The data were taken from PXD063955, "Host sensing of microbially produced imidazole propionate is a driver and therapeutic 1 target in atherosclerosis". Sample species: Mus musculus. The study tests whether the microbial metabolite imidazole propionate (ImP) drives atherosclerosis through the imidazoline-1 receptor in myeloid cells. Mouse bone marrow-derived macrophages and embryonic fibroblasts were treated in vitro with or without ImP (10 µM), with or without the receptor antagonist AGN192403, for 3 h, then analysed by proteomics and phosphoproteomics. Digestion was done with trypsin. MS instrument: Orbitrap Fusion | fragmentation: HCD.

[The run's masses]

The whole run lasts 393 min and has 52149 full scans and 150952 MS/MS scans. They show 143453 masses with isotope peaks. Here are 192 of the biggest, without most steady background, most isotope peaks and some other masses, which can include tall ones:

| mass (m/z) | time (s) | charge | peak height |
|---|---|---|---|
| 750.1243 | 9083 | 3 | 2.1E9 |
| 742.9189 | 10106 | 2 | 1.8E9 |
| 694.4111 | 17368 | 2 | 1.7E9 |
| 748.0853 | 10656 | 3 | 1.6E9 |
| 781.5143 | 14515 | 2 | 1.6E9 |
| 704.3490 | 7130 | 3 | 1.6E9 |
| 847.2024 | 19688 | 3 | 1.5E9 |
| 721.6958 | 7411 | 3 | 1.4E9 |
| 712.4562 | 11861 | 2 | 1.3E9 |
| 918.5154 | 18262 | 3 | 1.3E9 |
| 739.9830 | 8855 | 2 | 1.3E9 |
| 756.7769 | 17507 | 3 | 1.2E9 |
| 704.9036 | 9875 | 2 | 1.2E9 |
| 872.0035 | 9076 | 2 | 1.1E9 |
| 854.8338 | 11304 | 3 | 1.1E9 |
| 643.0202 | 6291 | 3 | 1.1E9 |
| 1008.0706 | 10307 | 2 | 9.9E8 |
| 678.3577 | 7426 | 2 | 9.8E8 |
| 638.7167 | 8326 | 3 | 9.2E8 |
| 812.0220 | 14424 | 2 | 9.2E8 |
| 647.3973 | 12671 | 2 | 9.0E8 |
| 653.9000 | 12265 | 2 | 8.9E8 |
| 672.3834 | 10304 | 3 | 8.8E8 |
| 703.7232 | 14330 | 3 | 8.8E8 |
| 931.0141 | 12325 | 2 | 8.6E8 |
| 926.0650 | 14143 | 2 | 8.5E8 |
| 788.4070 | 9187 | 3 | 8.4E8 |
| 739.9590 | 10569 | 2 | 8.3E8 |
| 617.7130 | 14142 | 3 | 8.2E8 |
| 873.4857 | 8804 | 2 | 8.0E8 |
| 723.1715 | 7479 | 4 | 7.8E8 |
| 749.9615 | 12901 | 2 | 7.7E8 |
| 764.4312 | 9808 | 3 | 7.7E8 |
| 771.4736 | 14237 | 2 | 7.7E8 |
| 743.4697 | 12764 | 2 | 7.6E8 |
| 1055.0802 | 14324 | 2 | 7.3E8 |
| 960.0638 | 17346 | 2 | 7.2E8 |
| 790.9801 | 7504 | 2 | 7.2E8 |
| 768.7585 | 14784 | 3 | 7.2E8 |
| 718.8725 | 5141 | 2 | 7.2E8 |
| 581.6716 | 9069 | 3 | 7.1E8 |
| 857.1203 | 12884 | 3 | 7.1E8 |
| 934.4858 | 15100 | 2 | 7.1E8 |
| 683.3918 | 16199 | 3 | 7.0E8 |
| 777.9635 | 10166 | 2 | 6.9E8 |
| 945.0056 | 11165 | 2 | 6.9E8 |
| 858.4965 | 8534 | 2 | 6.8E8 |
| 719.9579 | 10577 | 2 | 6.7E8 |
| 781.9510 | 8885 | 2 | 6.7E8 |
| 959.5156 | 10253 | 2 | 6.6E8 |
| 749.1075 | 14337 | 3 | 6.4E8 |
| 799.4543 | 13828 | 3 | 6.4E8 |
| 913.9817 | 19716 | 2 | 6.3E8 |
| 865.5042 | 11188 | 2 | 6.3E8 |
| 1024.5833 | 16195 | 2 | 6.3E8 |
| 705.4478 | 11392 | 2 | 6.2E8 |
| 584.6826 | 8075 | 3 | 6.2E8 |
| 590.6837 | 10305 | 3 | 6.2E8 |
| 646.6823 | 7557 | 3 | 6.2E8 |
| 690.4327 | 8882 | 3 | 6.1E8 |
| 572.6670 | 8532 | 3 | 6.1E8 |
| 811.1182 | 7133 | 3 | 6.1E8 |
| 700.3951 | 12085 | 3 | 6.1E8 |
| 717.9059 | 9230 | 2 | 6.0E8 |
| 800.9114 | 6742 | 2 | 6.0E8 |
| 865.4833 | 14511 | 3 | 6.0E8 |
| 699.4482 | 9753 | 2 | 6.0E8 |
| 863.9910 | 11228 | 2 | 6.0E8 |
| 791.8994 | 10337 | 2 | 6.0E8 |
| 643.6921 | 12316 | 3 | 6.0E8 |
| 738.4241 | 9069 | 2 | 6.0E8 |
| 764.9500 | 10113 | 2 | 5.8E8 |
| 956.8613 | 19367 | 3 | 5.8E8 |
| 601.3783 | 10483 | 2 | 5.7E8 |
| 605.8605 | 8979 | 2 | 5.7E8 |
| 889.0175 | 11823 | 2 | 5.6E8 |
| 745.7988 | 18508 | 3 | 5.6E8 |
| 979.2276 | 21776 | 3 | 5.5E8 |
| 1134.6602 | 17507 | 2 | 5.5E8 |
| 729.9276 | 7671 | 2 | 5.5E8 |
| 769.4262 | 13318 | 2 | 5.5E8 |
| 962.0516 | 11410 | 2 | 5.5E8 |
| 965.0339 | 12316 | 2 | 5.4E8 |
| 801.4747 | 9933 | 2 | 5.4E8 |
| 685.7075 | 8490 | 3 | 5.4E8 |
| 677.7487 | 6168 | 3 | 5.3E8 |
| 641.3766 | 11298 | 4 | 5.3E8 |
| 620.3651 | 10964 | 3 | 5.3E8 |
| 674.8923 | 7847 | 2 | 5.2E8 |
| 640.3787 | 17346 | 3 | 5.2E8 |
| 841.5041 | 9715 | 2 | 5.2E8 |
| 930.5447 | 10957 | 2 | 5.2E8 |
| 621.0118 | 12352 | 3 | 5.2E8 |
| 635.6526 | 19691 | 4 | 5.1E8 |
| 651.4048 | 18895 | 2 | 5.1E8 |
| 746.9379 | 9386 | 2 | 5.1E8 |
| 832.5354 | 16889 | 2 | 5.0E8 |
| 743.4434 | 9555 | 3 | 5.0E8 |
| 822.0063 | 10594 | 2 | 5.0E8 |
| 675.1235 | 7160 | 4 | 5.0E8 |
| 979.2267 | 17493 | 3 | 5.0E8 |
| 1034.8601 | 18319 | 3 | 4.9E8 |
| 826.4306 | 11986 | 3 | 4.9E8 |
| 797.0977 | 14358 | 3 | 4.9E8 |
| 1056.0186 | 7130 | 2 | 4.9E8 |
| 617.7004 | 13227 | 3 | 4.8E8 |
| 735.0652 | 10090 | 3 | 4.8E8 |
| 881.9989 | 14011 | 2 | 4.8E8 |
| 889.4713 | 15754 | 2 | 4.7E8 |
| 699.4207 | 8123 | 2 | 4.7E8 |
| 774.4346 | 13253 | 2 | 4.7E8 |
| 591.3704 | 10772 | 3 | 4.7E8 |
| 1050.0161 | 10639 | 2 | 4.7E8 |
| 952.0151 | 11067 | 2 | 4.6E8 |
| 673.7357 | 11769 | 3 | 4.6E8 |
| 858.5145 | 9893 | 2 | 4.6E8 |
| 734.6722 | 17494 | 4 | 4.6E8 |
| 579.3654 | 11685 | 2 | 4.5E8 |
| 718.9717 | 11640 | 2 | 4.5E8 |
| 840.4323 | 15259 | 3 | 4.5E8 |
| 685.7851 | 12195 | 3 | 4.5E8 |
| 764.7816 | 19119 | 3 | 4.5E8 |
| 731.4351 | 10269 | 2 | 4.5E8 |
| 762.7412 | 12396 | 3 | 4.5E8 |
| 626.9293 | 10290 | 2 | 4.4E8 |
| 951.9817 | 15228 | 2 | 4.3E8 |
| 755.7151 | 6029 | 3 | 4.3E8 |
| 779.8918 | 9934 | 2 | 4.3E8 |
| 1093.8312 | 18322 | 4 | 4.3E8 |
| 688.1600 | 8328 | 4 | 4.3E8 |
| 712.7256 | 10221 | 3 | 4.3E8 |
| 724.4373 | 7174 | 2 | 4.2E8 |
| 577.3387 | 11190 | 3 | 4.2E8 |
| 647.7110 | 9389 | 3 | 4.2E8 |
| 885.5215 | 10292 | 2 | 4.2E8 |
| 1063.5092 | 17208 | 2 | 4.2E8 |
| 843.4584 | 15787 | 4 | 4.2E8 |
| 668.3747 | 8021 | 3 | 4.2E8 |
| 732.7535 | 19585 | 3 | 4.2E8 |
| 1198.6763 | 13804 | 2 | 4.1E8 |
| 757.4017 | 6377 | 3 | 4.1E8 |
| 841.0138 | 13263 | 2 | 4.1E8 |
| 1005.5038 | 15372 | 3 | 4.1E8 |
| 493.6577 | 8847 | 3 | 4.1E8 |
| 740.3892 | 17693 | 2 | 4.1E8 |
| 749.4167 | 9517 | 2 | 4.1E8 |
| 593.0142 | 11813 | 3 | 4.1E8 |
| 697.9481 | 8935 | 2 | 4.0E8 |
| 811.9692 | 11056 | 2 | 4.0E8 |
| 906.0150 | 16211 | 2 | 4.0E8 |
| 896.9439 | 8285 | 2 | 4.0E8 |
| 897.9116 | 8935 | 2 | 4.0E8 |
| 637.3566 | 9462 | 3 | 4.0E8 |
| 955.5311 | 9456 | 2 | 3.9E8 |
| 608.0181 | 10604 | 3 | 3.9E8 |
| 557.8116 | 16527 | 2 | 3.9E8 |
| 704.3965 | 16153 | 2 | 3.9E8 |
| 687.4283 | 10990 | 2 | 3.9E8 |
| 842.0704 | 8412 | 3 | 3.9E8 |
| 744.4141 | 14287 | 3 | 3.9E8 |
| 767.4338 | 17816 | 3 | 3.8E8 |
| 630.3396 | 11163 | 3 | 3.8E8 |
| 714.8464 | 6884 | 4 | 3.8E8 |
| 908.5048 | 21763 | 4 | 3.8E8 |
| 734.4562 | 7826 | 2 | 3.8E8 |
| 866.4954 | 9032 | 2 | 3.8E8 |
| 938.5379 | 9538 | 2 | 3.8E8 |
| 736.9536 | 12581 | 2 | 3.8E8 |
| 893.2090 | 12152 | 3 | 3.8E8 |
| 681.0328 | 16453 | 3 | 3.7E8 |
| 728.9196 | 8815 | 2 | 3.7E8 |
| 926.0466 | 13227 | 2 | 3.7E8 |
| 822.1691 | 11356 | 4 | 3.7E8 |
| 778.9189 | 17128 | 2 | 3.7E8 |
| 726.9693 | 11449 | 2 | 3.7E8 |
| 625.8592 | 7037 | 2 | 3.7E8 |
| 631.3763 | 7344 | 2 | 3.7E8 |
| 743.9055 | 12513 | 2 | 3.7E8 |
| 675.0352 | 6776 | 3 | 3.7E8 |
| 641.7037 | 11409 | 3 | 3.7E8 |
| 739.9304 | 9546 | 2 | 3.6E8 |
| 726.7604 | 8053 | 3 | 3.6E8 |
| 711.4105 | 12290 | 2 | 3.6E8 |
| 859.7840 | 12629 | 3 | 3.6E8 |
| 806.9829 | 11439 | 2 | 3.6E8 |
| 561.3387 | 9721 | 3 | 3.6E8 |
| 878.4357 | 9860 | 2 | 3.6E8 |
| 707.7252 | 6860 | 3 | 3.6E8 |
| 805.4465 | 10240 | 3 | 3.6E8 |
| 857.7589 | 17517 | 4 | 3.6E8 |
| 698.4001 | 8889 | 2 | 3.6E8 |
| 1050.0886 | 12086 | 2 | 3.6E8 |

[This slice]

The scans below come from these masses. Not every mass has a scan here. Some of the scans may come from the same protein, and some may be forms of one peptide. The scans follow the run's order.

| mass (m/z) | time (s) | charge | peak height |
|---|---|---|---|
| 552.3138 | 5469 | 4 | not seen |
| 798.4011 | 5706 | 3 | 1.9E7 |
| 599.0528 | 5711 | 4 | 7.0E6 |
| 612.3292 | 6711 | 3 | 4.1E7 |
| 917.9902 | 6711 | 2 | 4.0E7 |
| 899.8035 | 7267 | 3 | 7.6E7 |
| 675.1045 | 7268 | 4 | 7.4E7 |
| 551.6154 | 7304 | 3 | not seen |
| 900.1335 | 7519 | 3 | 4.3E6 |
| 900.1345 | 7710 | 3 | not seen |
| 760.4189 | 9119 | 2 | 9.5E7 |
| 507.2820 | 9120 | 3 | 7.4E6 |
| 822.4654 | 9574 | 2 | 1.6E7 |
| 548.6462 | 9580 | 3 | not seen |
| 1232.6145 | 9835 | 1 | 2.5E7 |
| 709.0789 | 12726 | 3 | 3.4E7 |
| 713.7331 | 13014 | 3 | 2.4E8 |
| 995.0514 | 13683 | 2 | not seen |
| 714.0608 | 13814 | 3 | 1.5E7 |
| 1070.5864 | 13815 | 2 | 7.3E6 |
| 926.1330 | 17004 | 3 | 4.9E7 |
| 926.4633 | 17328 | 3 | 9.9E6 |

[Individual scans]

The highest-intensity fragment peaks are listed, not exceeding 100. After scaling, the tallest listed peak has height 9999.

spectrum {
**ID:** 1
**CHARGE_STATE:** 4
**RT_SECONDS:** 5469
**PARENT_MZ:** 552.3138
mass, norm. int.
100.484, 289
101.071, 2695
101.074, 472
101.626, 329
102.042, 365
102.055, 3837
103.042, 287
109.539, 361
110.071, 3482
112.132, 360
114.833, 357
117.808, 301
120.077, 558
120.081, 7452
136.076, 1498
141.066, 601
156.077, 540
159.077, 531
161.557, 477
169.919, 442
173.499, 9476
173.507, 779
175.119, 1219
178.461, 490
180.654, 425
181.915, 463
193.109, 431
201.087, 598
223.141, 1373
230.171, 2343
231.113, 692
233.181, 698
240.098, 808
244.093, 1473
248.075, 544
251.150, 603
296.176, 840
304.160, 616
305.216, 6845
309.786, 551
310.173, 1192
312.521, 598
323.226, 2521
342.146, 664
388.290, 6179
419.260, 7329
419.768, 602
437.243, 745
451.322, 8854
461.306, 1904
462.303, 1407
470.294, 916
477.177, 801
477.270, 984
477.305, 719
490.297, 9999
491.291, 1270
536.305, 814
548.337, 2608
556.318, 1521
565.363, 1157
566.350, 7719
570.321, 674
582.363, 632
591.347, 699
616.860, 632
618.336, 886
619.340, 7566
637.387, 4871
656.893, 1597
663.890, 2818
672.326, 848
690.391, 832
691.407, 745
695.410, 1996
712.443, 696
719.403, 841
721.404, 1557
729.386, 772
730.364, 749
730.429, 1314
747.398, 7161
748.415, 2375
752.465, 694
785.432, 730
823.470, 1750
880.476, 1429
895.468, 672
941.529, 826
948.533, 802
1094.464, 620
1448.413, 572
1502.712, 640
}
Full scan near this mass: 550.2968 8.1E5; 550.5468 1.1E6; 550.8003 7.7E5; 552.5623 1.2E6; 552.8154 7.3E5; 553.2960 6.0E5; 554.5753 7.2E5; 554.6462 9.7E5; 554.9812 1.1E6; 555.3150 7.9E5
Putative IDs:
1. [TMTpro]-NAEQFK[TMTpro]DQADK[TMTpro] (confidence 99%)
Fragment ions:
490.297: b(2)+
451.322: y(1)+
566.350: y(2)+
619.340: b(3)+
120.081: imm. F
419.260: b(1)+
747.398: b(4)+
305.216: tag ion
637.387: y(3)+
102.055: imm. E
663.890: b(6)++
101.071: imm. Q
548.337: y(2)-H2O+
748.415: y(4)-NH3+
695.410: FK[TMTpro]D internal
823.470: QFK[TMTpro]D internal
656.893: y(6)++
721.404: b(7)++
244.093: DQ internal
880.476: y(5)+
462.303: a(2)+
730.429: y(7)++
719.403: a(4)+
729.386: b(4)-H2O+
785.432: b(8)++
591.347: a(3)+
201.087: AE internal

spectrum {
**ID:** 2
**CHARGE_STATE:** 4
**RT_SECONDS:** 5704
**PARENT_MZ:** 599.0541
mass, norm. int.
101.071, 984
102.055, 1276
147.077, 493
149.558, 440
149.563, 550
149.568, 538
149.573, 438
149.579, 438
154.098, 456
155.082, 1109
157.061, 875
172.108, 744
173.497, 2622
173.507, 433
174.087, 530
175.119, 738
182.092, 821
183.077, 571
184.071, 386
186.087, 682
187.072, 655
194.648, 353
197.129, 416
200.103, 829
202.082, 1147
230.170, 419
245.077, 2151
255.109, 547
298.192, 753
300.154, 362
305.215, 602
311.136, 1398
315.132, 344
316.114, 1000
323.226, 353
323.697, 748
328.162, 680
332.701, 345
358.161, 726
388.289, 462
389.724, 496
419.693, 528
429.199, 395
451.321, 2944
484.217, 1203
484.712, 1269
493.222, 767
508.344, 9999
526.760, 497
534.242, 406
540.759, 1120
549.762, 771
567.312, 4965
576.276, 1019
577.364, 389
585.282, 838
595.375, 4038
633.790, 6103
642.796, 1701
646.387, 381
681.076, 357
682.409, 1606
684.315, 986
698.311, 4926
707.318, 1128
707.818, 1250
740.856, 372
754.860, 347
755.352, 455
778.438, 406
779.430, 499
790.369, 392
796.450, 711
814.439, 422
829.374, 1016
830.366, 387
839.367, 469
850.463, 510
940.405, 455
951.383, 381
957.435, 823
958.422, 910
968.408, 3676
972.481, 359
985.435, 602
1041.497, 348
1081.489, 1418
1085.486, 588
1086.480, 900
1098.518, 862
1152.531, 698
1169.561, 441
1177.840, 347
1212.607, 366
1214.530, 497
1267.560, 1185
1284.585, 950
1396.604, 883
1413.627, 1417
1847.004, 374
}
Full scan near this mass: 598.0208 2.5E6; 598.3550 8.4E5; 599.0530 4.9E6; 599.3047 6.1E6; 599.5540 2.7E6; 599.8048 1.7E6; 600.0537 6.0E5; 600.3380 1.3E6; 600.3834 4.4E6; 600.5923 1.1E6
Putative IDs:
1. QAQQERDELADEIANSSGK[TMTpro] (confidence 99%)
Fragment ions:
508.344: y(2)+
633.790: b(11)-H2O++
698.311: b(12)-H2O++
595.375: y(3)+
968.408: b(8)-NH3+
451.321: y(1)+
245.077: DE internal
642.796: b(11)++
682.409: y(4)+
1081.489: b(9)-NH3+
1413.627: b(12)+
311.136: b(3)-NH3+
102.055: imm. E
484.712: b(8)-NH3++
707.818: b(12)++ 13C
484.217: b(8)-H2O++
1267.560: b(11)-NH3+
202.082: NS internal
707.318: b(12)++
540.759: b(9)-H2O++
576.276: b(10)-H2O++
316.114: ADE internal
101.071: a(1)+
1284.585: b(11)+
1396.604: b(12)-NH3+
1098.518: b(9)+
585.282: b(10)++
200.103: b(2)+
957.435: a(8)+
182.092: b(2)-H2O+
549.762: b(9)++
493.222: b(8)++
298.192: y(3)++
172.108: a(2)+
358.161: DEL internal
796.450: y(5)+
1152.531: b(10)-NH3+
186.087: AN internal
328.162: b(3)+
187.072: AD internal
305.215: tag ion
985.435: b(8)+
183.077: b(2)-NH3+
174.087: NS-CO internal
419.693: b(7)-H2O++
850.463: y(6)-NH3+
779.430: y(5)-NH3+
389.724: y(5)-H2O++
839.367: b(7)-NH3+
755.352: b(13)-NH3++
1169.561: b(10)+
778.438: y(5)-H2O+
429.199: DELA internal
790.369: b(14)-H2O++
577.364: y(3)-H2O+
184.071: NS-H2O internal
300.154: LAD internal
754.860: b(13)-H2O++
332.701: y(4)-H2O++

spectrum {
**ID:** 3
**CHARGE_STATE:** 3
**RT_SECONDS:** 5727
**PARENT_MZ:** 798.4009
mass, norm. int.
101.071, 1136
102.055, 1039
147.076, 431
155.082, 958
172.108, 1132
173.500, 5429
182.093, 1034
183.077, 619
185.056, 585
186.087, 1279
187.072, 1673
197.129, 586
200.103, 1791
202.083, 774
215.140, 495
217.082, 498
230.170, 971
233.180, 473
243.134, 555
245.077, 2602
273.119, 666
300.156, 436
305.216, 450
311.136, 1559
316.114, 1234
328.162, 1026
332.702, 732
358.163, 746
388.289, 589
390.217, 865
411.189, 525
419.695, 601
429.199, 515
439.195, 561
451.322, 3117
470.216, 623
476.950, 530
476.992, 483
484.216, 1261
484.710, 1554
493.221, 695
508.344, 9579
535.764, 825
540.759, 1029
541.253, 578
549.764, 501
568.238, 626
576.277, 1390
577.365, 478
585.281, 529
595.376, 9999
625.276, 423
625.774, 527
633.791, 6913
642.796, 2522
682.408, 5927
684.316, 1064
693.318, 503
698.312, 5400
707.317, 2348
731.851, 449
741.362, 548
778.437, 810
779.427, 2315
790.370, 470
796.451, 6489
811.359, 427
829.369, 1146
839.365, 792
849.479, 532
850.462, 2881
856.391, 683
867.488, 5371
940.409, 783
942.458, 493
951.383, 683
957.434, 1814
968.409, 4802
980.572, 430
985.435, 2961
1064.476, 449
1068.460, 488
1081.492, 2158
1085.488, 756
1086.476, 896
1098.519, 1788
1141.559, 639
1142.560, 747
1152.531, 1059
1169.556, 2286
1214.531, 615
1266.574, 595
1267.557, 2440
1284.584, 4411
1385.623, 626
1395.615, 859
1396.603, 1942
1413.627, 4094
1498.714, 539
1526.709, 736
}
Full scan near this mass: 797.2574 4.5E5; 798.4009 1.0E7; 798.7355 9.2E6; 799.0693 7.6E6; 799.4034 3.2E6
Same neutral mass as scan 2, at another charge and at about the same time. Shared peaks include that scan's b(11)++, b(12)+, b(12)++, y(1)+, y(2)+, y(3)+, y(4)+ and y(5)+.
Putative IDs:
1. QAQQERDELADEIANSSGK[TMTpro] (confidence 99%)
Fragment ions:
595.376: y(3)+
508.344: y(2)+
633.791: b(11)-H2O++
796.451: y(5)+
682.408: y(4)+
698.312: b(12)-H2O++
867.488: y(6)+
968.409: b(8)-NH3+
1284.584: b(11)+
1413.627: b(12)+
451.322: y(1)+
985.435: b(8)+
850.462: y(6)-NH3+
245.077: DE internal
642.796: b(11)++
1267.557: b(11)-NH3+
707.317: b(12)++
779.427: y(5)-NH3+
1169.556: b(10)+
1081.492: b(9)-NH3+
1396.603: b(12)-NH3+
200.103: b(2)+
1098.519: b(9)+
187.072: AD internal
311.136: b(3)-NH3+
484.710: b(8)-NH3++
576.277: b(10)-H2O++
186.087: AN internal
484.216: b(8)-H2O++
316.114: ADE internal
101.071: a(1)+
172.108: a(2)+
1152.531: b(10)-NH3+
102.055: imm. E
182.093: b(2)-H2O+
540.759: b(9)-H2O++
328.162: b(3)+
390.217: y(5)-NH3++
1395.615: b(12)-H2O+
778.437: y(5)-H2O+
839.365: b(7)-NH3+
202.083: NS internal
1142.560: a(10)+ 13C
358.163: DEL internal
1526.709: b(13)+
332.702: y(4)-H2O++
493.221: b(8)++
856.391: b(7)+
273.119: ANS internal
1141.559: a(10)+
1385.623: a(12)+
568.238: b(5)-NH3+
183.077: b(2)-NH3+
419.695: b(7)-H2O++
1266.574: b(11)-H2O+
541.253: b(9)-NH3++
439.195: b(4)-NH3+
243.134: EL internal
741.362: b(6)+
1498.714: a(13)+
849.479: y(6)-H2O+
585.281: b(10)++
429.199: DELA internal
549.764: b(9)++
217.082: DE-CO internal
215.140: EL-CO internal
577.365: y(3)-H2O+
790.370: b(14)-H2O++
305.216: tag ion
300.156: LAD internal
980.572: y(7)+

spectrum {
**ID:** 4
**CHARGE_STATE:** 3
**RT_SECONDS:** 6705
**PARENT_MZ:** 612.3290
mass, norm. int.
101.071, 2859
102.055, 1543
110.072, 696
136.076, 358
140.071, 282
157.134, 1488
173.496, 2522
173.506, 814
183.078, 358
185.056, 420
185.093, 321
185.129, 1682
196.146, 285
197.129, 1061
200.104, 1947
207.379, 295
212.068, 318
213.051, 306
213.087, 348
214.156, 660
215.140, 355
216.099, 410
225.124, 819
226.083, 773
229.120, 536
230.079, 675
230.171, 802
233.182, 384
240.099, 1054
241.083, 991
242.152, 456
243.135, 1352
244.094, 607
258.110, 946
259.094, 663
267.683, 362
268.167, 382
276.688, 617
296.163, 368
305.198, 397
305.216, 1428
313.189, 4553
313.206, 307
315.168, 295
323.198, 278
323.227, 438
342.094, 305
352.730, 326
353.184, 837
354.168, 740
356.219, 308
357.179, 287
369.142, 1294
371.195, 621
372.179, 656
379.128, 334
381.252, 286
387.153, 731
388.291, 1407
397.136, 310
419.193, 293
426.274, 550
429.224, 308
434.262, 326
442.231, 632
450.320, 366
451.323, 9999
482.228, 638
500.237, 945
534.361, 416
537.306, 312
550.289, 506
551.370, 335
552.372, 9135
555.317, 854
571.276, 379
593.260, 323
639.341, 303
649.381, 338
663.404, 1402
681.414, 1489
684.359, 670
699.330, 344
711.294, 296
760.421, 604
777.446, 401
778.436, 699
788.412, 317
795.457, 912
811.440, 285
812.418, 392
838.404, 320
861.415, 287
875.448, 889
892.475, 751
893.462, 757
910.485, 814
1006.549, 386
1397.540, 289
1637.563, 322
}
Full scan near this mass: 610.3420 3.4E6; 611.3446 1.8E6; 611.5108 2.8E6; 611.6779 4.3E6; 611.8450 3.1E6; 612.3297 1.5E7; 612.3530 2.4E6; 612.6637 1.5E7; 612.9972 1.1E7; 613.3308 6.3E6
Putative IDs:
1. IAQLEEQLDNETK[TMTpro] (confidence 99%)
Fragment ions:
451.323: y(1)+
552.372: y(2)+
313.189: b(3)+
101.071: imm. Q
200.104: AQ internal
185.129: b(2)+
102.055: imm. E
681.414: y(3)+
157.134: a(2)+
305.216: tag ion
663.404: y(3)-H2O+
243.135: LE internal
369.142: EEQ-H2O internal
240.099: EQ-H2O internal
241.083: EE-H2O internal
258.110: EQ internal
500.237: QLEE internal
795.457: y(4)+
555.317: b(5)+
353.184: QLE-H2O internal
225.124: LE-H2O internal
910.485: y(5)+
226.083: NE-H2O internal
893.462: y(5)-NH3+
892.475: y(5)-H2O+
354.168: LEE-H2O internal
387.153: EEQ internal
778.436: y(4)-NH3+
230.079: DN internal
684.359: b(6)+
259.094: EE internal
214.156: QL-CO internal
372.179: LEE internal
442.231: AQLE internal
371.195: QLE internal
276.688: y(2)++
244.094: NE internal
426.274: b(4)+
229.120: LD internal
242.152: QL internal
534.361: y(2)-H2O+
216.099: NE-CO internal
777.446: y(4)-H2O+
812.418: b(7)+
1006.549: y(6)-NH3+
296.163: b(3)-NH3+
267.683: y(2)-H2O++
215.140: LE-CO internal
537.306: b(5)-H2O+
357.179: QLD internal

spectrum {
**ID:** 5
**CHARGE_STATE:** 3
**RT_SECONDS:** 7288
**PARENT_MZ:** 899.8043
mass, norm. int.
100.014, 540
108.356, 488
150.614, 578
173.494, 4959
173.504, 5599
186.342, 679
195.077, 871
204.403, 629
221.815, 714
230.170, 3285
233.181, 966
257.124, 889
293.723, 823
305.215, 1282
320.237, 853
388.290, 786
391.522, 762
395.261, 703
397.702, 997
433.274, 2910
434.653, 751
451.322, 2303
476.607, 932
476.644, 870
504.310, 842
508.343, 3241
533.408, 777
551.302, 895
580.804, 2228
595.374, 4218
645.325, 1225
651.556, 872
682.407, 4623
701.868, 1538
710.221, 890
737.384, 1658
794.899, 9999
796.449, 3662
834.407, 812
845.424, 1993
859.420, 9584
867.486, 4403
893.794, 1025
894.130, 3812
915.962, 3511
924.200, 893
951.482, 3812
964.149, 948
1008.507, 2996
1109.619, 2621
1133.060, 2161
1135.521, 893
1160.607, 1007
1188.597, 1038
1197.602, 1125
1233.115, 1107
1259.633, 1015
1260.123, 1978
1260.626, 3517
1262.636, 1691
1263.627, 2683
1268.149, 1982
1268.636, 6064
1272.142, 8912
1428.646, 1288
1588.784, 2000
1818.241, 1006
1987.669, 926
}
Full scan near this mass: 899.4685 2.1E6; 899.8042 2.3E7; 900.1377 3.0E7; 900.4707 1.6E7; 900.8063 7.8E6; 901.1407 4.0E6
Against scan 2, this peptide measures about 304.20 Da heavier. The peaks in common include scan 2's y(1)+, y(2)+, y(3)+, y(4)+ and y(5)+. Shifted by that mass, divided by the ion's charge: scan 2's b(2)+ to 504.310, b(8)++ to 645.325, b(9)++ to 701.868, b(10)++ to 737.384, b(11)+ to 1588.784.
Putative IDs:
1. [TMTpro]-QAQQERDELADEIANSSGK[TMTpro] (confidence 99%)
Fragment ions:
794.899: b(11)++
859.420: b(12)++
682.407: y(4)+
867.486: y(6)+
595.374: y(3)+
894.130: precursor-NH3+++
951.482: b(14)++
796.449: y(5)+
915.962: b(13)++
508.343: y(2)+
1008.507: b(15)++
433.274: b(1)+
1109.619: y(8)+
451.322: y(1)+
580.804: b(7)++
1133.060: y(18)++
1588.784: b(11)+
737.384: b(10)++
701.868: b(9)++
305.215: tag ion
645.325: b(8)++
893.794: precursor-H2O+++
1160.607: b(7)+
257.124: QQ internal
504.310: b(2)+

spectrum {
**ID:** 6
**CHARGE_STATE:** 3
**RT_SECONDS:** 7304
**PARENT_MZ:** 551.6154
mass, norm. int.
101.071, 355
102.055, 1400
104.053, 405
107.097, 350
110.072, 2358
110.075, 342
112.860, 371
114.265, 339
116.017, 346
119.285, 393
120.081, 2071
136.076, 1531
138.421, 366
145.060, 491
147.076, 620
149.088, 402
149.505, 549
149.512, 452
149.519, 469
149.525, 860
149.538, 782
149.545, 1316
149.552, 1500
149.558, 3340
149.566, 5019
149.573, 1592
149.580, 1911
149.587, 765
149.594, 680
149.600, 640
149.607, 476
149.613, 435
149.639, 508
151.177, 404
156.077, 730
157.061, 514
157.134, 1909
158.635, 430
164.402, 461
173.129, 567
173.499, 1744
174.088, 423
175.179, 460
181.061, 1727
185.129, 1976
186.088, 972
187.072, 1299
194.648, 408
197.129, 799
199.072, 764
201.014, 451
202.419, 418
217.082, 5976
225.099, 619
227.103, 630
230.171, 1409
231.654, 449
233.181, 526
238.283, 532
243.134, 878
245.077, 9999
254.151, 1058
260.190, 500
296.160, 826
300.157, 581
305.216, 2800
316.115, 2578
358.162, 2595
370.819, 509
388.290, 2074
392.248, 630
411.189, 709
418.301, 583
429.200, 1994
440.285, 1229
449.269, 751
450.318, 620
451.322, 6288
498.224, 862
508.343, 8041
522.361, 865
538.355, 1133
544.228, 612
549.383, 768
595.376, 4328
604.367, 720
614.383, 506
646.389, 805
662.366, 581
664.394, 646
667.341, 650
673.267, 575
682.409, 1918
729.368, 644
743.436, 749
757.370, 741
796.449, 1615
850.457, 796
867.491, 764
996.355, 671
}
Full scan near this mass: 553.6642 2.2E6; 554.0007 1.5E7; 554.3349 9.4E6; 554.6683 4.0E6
Against scan 3, the neutral mass is about 740.36 Da lighter. Shared peaks include that scan's y(1)+, y(2)+, y(3)+, y(4)+, y(5)+ and y(6)+. Shifted by that mass: scan 3's b(8)+ to 245.077 (b(2)+ here), b(9)+ to 358.162 (b(3)+ here), b(10)+ to 429.200 (b(4)+ here), b(11)+ to 544.228 (b(5)+ here), b(12)+ to 673.267 (b(6)+ here).
Putative IDs:
1. DELADEIANSSGK[TMTpro] (confidence 99%)
Fragment ions:
245.077: b(2)+
508.343: y(2)+
451.322: y(1)+
217.082: a(2)+
595.376: y(3)+
305.216: tag ion
358.162: b(3)+
316.115: ADE internal
429.200: b(4)+
682.409: y(4)+
796.449: y(5)+
102.055: imm. E
850.457: y(6)-NH3+
867.491: y(6)+
411.189: b(4)-H2O+
664.394: y(4)-H2O+
544.228: b(5)+
300.157: LAD internal
673.267: b(6)+

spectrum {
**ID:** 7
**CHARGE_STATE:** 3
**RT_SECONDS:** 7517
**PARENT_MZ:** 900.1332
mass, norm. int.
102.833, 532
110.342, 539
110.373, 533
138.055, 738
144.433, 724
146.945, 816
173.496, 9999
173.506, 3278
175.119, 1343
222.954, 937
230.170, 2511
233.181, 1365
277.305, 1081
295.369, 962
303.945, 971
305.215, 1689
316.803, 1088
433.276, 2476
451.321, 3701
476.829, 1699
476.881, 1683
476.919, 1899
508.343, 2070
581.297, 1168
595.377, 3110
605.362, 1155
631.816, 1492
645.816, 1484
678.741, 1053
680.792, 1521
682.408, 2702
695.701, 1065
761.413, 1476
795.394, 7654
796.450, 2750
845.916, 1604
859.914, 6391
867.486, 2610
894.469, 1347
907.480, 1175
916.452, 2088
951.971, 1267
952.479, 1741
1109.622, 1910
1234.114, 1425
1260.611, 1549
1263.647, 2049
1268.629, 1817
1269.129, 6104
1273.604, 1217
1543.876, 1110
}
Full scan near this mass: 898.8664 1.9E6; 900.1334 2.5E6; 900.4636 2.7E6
Against scan 5, this peptide measures about 0.99 Da heavier. The peaks in common include that scan's b(1)+, y(1)+, y(2)+, y(3)+, y(4)+, y(5)+, y(6)+ and y(8)+. Shifted by that mass, divided by the ion's charge: scan 5's b(7)++ to 581.297, b(8)++ to 645.816, b(11)++ to 795.394, b(12)++ to 859.914, b(13)++ to 916.452.
Putative IDs:
1. [TMTpro]-QAQQ[Deamidated]ERDELADEIANSSGK[TMTpro] (confidence 55%)
2. [TMTpro]-QAQ[Deamidated]QERDELADEIANSSGK[TMTpro] (confidence 40%)
The peaks do not settle the modification site.
Fragment ions under the best match:
795.394: b(11)++
859.914: b(12)++
451.321: y(1)+
595.377: y(3)+
796.450: y(5)+
682.408: y(4)+
867.486: y(6)+
433.276: b(1)+
916.452: b(13)++
508.343: y(2)+
1109.622: y(8)+
952.479: b(14)++ 13C
305.215: tag ion
645.816: b(8)++
761.413: b(4)+
894.469: precursor-NH3+++
951.971: b(14)++
1273.604: b(8)-NH3+
581.297: b(7)++

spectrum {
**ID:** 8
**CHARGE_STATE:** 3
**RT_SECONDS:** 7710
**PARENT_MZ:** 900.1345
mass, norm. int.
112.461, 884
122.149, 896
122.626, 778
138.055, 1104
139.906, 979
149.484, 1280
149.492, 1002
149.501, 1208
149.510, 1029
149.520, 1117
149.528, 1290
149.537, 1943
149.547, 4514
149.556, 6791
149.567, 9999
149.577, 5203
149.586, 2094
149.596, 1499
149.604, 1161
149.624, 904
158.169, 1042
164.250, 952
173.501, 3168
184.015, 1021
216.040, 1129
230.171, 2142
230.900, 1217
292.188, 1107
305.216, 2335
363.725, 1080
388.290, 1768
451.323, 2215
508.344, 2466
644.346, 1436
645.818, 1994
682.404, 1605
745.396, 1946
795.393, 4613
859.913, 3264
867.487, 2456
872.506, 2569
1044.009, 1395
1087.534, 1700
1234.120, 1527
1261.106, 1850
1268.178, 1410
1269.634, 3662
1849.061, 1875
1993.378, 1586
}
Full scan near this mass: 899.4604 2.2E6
Putative IDs:
1. [TMTpro]-QAQQ[Deamidated]ERDELADEIANSSGK[TMTpro] (confidence 35%)
2. [TMTpro]-QAQ[Deamidated]QERDELADEIANSSGK[TMTpro] (confidence 25%)
3. [TMTpro]-Q[Deamidated]AQQERDELADEIANSSGK[TMTpro] (confidence 25%)
The peaks do not settle the modification site.
Fragment ions under the best match:
795.393: b(11)++
859.913: b(12)++
508.344: y(2)+
867.487: y(6)+
305.216: tag ion
451.323: y(1)+
645.818: b(8)++
682.404: y(4)+
1044.009: b(16)-NH3++

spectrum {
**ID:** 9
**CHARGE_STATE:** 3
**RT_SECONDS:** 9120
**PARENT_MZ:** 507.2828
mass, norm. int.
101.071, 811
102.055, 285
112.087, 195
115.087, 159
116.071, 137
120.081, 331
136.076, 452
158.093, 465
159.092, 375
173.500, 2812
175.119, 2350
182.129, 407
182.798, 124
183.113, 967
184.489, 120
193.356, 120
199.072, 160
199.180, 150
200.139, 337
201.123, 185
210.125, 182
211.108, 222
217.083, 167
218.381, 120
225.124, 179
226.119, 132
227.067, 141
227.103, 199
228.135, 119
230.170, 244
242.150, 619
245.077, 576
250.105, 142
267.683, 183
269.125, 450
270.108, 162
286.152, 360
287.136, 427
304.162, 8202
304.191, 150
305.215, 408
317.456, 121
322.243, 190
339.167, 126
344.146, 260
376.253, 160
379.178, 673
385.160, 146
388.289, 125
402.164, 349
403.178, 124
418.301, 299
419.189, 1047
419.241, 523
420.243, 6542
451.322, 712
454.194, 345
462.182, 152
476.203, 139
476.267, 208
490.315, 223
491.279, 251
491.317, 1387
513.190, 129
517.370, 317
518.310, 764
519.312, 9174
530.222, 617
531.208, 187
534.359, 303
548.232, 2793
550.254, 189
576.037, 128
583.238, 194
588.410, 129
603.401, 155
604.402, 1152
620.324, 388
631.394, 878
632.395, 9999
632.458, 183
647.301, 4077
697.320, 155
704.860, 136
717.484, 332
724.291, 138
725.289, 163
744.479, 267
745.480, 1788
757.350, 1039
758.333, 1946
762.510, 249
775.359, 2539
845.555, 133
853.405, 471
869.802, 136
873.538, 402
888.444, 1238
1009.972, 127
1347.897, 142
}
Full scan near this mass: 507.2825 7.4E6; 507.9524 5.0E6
Putative IDs:
1. [TMTpro]-DVLLQVEDER (confidence 99%)
Fragment ions:
632.395: b(3)+
519.312: b(2)+
304.162: y(2)+
420.243: b(1)+
647.301: y(5)+
548.232: y(4)+
775.359: y(6)+
175.119: y(1)+
758.333: y(6)-NH3+
745.480: b(4)+
491.317: a(2)+
888.444: y(7)+
604.402: a(3)+
419.189: y(3)+
757.350: y(6)-H2O+
101.071: imm. Q
379.178: y(6)-H2O++
242.150: LQ internal
530.222: y(4)-H2O+
245.077: ED internal
158.093: y(1)-NH3+
287.136: y(2)-NH3+
305.215: tag ion
873.538: b(5)+
286.152: y(2)-H2O+
402.164: y(3)-NH3+
200.139: QV-CO internal
717.484: a(4)+
102.055: imm. E
344.146: VED internal
112.087: imm. R-NH3
531.208: y(4)-NH3+
217.083: ED-CO internal
227.067: ED-H2O internal
228.135: QV internal

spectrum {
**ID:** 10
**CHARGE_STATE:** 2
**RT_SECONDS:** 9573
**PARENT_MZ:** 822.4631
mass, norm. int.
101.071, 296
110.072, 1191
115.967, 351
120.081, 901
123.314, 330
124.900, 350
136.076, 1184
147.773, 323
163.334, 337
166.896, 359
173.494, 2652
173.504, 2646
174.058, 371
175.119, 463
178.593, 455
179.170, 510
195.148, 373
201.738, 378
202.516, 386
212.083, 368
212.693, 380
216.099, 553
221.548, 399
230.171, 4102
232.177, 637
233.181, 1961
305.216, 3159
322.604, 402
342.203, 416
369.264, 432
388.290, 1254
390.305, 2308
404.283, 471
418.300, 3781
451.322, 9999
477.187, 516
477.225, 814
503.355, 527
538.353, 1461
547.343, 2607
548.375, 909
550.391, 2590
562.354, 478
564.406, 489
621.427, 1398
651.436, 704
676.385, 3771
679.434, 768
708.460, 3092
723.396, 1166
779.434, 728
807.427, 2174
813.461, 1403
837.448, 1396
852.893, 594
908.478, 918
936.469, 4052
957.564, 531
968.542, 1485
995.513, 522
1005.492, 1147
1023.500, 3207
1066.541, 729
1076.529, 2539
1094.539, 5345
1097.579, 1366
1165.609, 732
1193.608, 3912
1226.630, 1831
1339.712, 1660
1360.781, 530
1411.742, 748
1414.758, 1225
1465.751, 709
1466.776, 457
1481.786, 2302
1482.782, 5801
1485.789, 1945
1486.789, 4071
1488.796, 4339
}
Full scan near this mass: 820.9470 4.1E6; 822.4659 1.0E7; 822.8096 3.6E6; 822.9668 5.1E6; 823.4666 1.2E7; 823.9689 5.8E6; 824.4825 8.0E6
Putative IDs:
1. [TMTpro]-LQ[Deamidated]EMESAVK[TMTpro] (confidence 99%)
Fragment ions:
451.322: y(1)+
1094.539: b(7)+
936.469: b(5)+
1193.608: b(8)+
418.300: b(1)+
676.385: b(3)+
1023.500: b(6)+
305.216: tag ion
708.460: y(4)+
547.343: b(2)+
550.391: y(2)+
1076.529: b(7)-H2O+
390.305: a(1)+
807.427: b(4)+
1226.630: y(8)+
968.542: y(6)+
813.461: precursor-H2O++
621.427: y(3)+
1097.579: y(7)+
1005.492: b(6)-H2O+
908.478: a(5)+
1165.609: a(8)+
1066.541: a(7)+
779.434: a(4)+
995.513: a(6)+

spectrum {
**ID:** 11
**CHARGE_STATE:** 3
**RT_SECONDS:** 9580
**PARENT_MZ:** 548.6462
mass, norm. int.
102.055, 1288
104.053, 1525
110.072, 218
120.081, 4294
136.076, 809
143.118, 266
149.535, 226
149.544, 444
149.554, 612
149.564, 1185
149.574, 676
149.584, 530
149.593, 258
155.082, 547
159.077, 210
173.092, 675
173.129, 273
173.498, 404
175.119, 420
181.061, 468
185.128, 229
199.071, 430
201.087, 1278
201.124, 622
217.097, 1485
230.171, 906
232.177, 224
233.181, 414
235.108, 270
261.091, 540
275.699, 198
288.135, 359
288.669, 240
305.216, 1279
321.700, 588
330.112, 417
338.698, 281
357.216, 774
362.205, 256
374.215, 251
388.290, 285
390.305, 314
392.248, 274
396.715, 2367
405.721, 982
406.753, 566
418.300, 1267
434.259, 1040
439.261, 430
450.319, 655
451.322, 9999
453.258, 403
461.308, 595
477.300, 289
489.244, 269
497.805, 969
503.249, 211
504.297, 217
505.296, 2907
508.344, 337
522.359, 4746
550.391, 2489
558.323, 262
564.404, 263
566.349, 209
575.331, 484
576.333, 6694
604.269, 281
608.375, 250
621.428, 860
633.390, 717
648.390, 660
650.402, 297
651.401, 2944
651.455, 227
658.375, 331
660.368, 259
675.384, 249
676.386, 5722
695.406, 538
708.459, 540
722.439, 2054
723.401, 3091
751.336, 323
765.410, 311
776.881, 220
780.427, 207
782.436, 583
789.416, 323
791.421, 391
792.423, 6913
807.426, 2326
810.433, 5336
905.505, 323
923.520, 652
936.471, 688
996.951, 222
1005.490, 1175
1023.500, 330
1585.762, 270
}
The same neutral mass as scan 10, in a different charge state and at about the same time. Recurring here: scan 10's b(3)+, b(4)+, b(5)+, b(6)+, y(1)+, y(2)+, y(3)+ and y(4)+.
Putative IDs:
1. [TMTpro]-LQ[Deamidated]EMESAVK[TMTpro] (confidence 98%)
Fragment ions:
451.322: y(1)+
676.386: b(3)+
550.391: y(2)+
807.426: b(4)+
104.053: imm. M
102.055: imm. E
305.216: tag ion
418.300: b(1)+
1005.490: b(6)-H2O+
621.428: y(3)+
936.471: b(5)+
648.390: a(3)+
708.459: y(4)+
658.375: b(3)-H2O+
1023.500: b(6)+
789.416: b(4)-H2O+
390.305: a(1)+
275.699: y(2)++

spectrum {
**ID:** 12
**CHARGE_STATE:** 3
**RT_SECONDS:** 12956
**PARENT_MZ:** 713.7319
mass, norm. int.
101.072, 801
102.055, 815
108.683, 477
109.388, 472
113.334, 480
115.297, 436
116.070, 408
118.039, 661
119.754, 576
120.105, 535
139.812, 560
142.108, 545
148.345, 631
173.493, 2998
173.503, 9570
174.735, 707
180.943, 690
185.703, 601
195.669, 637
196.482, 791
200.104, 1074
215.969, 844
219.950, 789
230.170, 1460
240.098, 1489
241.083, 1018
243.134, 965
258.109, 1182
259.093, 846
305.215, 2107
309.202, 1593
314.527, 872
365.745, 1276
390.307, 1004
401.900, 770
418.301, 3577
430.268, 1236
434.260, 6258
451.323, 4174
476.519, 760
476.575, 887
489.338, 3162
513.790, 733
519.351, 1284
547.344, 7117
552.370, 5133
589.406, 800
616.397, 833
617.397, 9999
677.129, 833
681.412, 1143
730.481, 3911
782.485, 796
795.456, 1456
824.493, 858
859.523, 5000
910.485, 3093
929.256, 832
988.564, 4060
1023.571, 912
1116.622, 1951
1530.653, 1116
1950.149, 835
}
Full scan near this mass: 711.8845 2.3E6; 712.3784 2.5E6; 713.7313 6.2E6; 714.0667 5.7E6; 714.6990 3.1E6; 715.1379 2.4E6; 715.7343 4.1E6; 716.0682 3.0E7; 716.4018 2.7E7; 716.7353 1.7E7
Against scan 4, this peptide measures about 304.21 Da heavier. Recurring here: scan 4's y(1)+, y(2)+, y(3)+, y(4)+ and y(5)+. Moved by the same mass: scan 4's b(2)+ to 489.338, b(3)+ to 617.397, b(4)+ to 730.481, b(5)+ to 859.523, b(6)+ to 988.564.
Putative IDs:
1. [TMTpro]-IAQLEEQLDNETK[TMTpro] (confidence 99%)
Fragment ions:
617.397: b(3)+
552.370: y(2)+
859.523: b(5)+
451.323: y(1)+
988.564: b(6)+
730.481: b(4)+
418.301: b(1)+
489.338: b(2)+
910.485: y(5)+
305.215: tag ion
1116.622: b(7)+
240.098: EQ-H2O internal
795.456: y(4)+
258.109: EQ internal
681.412: y(3)+
200.104: AQ internal
241.083: EE-H2O internal
390.307: a(1)+
243.134: LE internal
1023.571: y(6)+
259.093: EE internal
102.055: imm. E
101.072: imm. Q
589.406: a(3)+

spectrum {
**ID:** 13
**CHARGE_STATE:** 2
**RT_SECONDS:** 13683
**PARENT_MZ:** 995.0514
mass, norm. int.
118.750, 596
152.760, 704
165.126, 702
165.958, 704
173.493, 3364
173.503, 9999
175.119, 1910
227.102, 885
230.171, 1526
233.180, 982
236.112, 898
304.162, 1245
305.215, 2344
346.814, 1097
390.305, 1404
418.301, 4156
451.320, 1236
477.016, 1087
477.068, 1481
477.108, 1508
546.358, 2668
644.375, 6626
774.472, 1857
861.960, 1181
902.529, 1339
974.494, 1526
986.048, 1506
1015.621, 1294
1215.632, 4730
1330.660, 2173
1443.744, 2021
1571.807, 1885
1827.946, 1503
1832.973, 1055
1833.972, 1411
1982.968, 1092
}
Putative IDs:
1. [TMTpro]-LQIDQINTDLNLER (confidence 99%)
Fragment ions:
644.375: y(5)+
1215.632: y(10)+
418.301: b(1)+
546.358: b(2)+
305.215: tag ion
1330.660: y(11)+
1443.744: y(12)+
175.119: y(1)+
1571.807: y(13)+
774.472: b(4)+
974.494: y(8)+
986.048: precursor-H2O++
390.305: a(1)+
902.529: b(5)+
1015.621: b(6)+
304.162: y(2)+

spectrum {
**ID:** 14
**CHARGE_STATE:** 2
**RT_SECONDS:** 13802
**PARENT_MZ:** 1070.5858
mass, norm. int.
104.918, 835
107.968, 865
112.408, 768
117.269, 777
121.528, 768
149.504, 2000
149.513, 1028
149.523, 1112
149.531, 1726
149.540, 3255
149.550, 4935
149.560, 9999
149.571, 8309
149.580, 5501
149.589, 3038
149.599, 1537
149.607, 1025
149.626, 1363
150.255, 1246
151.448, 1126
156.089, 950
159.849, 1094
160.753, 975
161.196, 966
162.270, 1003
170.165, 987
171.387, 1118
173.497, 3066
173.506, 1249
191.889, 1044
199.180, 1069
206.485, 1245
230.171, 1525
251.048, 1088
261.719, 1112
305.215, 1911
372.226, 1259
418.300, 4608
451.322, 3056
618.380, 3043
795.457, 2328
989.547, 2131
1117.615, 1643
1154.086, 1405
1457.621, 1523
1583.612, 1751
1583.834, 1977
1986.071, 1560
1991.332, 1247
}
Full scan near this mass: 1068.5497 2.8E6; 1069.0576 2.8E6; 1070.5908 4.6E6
Relative to scan 12, the neutral mass is about 0.98 Da heavier. Recurring here: that scan's b(1)+, y(1)+ and y(4)+. Shifted by that mass: that scan's b(3)+ to 618.380, b(6)+ to 989.547, b(7)+ to 1117.615.
Putative IDs:
1. [TMTpro]-IAQ[Deamidated]LEEQLDNETK[TMTpro] (confidence 95%)
Fragment ions:
418.300: b(1)+
451.322: y(1)+
618.380: b(3)+
795.457: y(4)+
989.547: b(6)+
305.215: tag ion
1117.615: b(7)+

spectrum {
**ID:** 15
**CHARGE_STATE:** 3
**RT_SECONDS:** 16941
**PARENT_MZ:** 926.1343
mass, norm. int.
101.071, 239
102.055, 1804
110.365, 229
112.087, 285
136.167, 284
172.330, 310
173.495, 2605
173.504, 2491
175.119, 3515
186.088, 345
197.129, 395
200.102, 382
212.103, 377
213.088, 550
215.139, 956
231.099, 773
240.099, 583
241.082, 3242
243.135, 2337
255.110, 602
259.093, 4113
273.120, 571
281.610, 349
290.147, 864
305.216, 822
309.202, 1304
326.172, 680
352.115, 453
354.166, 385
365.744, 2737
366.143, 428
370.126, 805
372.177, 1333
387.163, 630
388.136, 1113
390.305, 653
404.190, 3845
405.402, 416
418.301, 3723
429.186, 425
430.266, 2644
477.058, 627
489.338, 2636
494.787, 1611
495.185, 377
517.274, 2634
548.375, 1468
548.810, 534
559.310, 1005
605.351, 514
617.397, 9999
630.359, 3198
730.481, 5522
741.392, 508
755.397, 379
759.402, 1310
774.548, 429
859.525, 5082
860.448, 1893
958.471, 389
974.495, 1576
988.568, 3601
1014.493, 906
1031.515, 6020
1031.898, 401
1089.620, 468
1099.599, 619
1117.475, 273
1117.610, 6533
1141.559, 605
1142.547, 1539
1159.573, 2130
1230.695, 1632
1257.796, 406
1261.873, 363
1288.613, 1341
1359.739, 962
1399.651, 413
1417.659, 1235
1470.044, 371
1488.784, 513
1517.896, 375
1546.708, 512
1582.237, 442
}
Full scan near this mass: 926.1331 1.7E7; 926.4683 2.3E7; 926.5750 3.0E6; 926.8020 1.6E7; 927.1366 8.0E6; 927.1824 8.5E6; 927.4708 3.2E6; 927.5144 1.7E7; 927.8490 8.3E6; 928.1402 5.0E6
Putative IDs:
1. [TMTpro]-IAQLEEELEEEQGNTELINDR (confidence 99%)
Fragment ions:
617.397: b(3)+
1117.610: b(7)+
1031.515: y(9)+
730.481: b(4)+
859.525: b(5)+
259.093: EE internal
404.190: y(3)+
418.301: b(1)+
988.568: b(6)+
175.119: y(1)+
241.082: EE-H2O internal
630.359: y(5)+
489.338: b(2)+
517.274: y(4)+
243.135: LE internal
1159.573: y(10)+
860.448: y(7)+
102.055: imm. E
1230.695: b(8)+
974.495: y(8)+
1142.547: y(10)-NH3+
1288.613: y(11)+
372.177: LEE internal
759.402: y(6)+
1417.659: y(12)+
388.136: EEE internal
1359.739: b(9)+
215.139: LE-CO internal
1014.493: y(9)-NH3+
290.147: y(2)+
305.216: tag ion
370.126: EEE-H2O internal
231.099: TE internal
390.305: a(1)+
387.163: y(3)-NH3+
1099.599: b(7)-H2O+
1141.559: y(10)-H2O+
273.120: y(2)-NH3+
213.088: TE-H2O internal
1488.784: b(10)+
1546.708: y(13)+
741.392: y(6)-H2O+
1089.620: a(7)+
1399.651: y(12)-H2O+
354.166: LEE-H2O internal
200.102: AQ internal
186.088: QG internal
112.087: imm. R-NH3
101.071: imm. Q

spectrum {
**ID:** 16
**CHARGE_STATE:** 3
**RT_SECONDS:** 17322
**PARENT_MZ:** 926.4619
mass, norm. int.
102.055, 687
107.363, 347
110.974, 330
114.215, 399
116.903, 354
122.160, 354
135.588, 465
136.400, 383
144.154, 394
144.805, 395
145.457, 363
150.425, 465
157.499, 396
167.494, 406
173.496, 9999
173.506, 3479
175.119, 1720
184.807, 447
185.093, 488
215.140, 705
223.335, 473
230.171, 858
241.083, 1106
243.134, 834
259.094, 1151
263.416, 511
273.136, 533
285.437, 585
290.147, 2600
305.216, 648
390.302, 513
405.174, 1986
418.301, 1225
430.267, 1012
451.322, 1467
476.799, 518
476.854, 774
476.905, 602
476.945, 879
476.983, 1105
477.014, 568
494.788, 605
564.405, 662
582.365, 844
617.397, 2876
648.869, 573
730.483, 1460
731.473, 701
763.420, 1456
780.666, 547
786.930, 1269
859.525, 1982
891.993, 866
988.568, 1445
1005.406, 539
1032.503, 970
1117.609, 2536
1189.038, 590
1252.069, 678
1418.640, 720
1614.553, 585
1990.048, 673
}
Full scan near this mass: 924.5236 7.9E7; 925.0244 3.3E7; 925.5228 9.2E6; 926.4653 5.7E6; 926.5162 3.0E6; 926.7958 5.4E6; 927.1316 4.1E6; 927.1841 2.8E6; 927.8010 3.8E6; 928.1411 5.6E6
Against scan 15, the neutral mass is about 0.98 Da heavier. Shared peaks include scan 15's b(1)+, b(3)+, b(4)+, b(5)+, b(6)+, b(7)+, y(1)+ and y(2)+. Moved by the same mass: that scan's y(3)+ to 405.174, y(9)+ to 1032.503, y(12)+ to 1418.640.
Putative IDs:
1. [TMTpro]-IAQLEEELEEEQGNTELIN[Deamidated]DR (confidence 98%)
Fragment ions:
617.397: b(3)+
290.147: y(2)+
1117.609: b(7)+
405.174: y(3)+
859.525: b(5)+
175.119: y(1)+
730.483: b(4)+
988.568: b(6)+
418.301: b(1)+
1032.503: y(9)+
1418.640: y(12)+
102.055: imm. E
305.216: tag ion
390.302: a(1)+

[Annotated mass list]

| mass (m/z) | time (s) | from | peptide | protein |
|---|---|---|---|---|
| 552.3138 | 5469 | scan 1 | [TMTpro]-NAEQFK[TMTpro]DQADK[TMTpro] | Myh9 |
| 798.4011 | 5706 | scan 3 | QAQQERDELADEIANSSGK[TMTpro] | Myh9 |
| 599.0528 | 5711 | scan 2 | QAQQERDELADEIANSSGK[TMTpro] | Myh9 |
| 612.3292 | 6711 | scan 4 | IAQLEEQLDNETK[TMTpro] | Myh9 |
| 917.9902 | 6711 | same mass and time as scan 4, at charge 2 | IAQLEEQLDNETK[TMTpro] | Myh9 |
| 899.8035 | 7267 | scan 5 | [TMTpro]-QAQQERDELADEIANSSGK[TMTpro] | Myh9 |
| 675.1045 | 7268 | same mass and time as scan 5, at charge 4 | [TMTpro]-QAQQERDELADEIANSSGK[TMTpro] | Myh9 |
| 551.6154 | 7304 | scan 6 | DELADEIANSSGK[TMTpro] | Myh9 |
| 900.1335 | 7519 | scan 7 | [TMTpro]-QAQQ[Deamidated]ERDELADEIANSSGK[TMTpro] (site uncertain) | Myh9 |
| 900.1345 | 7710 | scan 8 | [TMTpro]-QAQQ[Deamidated]ERDELADEIANSSGK[TMTpro] (site uncertain) | Myh9 |
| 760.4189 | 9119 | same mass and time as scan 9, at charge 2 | [TMTpro]-DVLLQVEDER | Myh9 |
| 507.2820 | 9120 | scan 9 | [TMTpro]-DVLLQVEDER | Myh9 |
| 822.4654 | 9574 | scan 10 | [TMTpro]-LQ[Deamidated]EMESAVK[TMTpro] | Myh9 |
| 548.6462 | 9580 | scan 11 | [TMTpro]-LQ[Deamidated]EMESAVK[TMTpro] | Myh9 |
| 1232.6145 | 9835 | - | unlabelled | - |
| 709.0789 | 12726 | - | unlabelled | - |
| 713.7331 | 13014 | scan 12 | [TMTpro]-IAQLEEQLDNETK[TMTpro] | Myh9 |
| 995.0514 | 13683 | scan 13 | [TMTpro]-LQIDQINTDLNLER | Myh9 |
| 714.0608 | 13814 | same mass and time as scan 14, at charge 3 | [TMTpro]-IAQ[Deamidated]LEEQLDNETK[TMTpro] | Myh9 |
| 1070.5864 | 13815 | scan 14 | [TMTpro]-IAQ[Deamidated]LEEQLDNETK[TMTpro] | Myh9 |
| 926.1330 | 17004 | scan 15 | [TMTpro]-IAQLEEELEEEQGNTELINDR | Myh9 |
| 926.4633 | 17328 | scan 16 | [TMTpro]-IAQLEEELEEEQGNTELIN[Deamidated]DR | Myh9 |

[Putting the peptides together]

- Scans 1, 2, 3, 4, 5, 6, 7, 8, 9, 10, 11, 12, 13, 14, 15 and 16: 8 peptides of Myosin-9 (Myh9, Q8VDD5). These scans cover residues 1698-1716, 1731-1751, 1757-1770, 1794-1802, 1816-1828, 1846-1855 and 1857-1867 of its 1960 residues.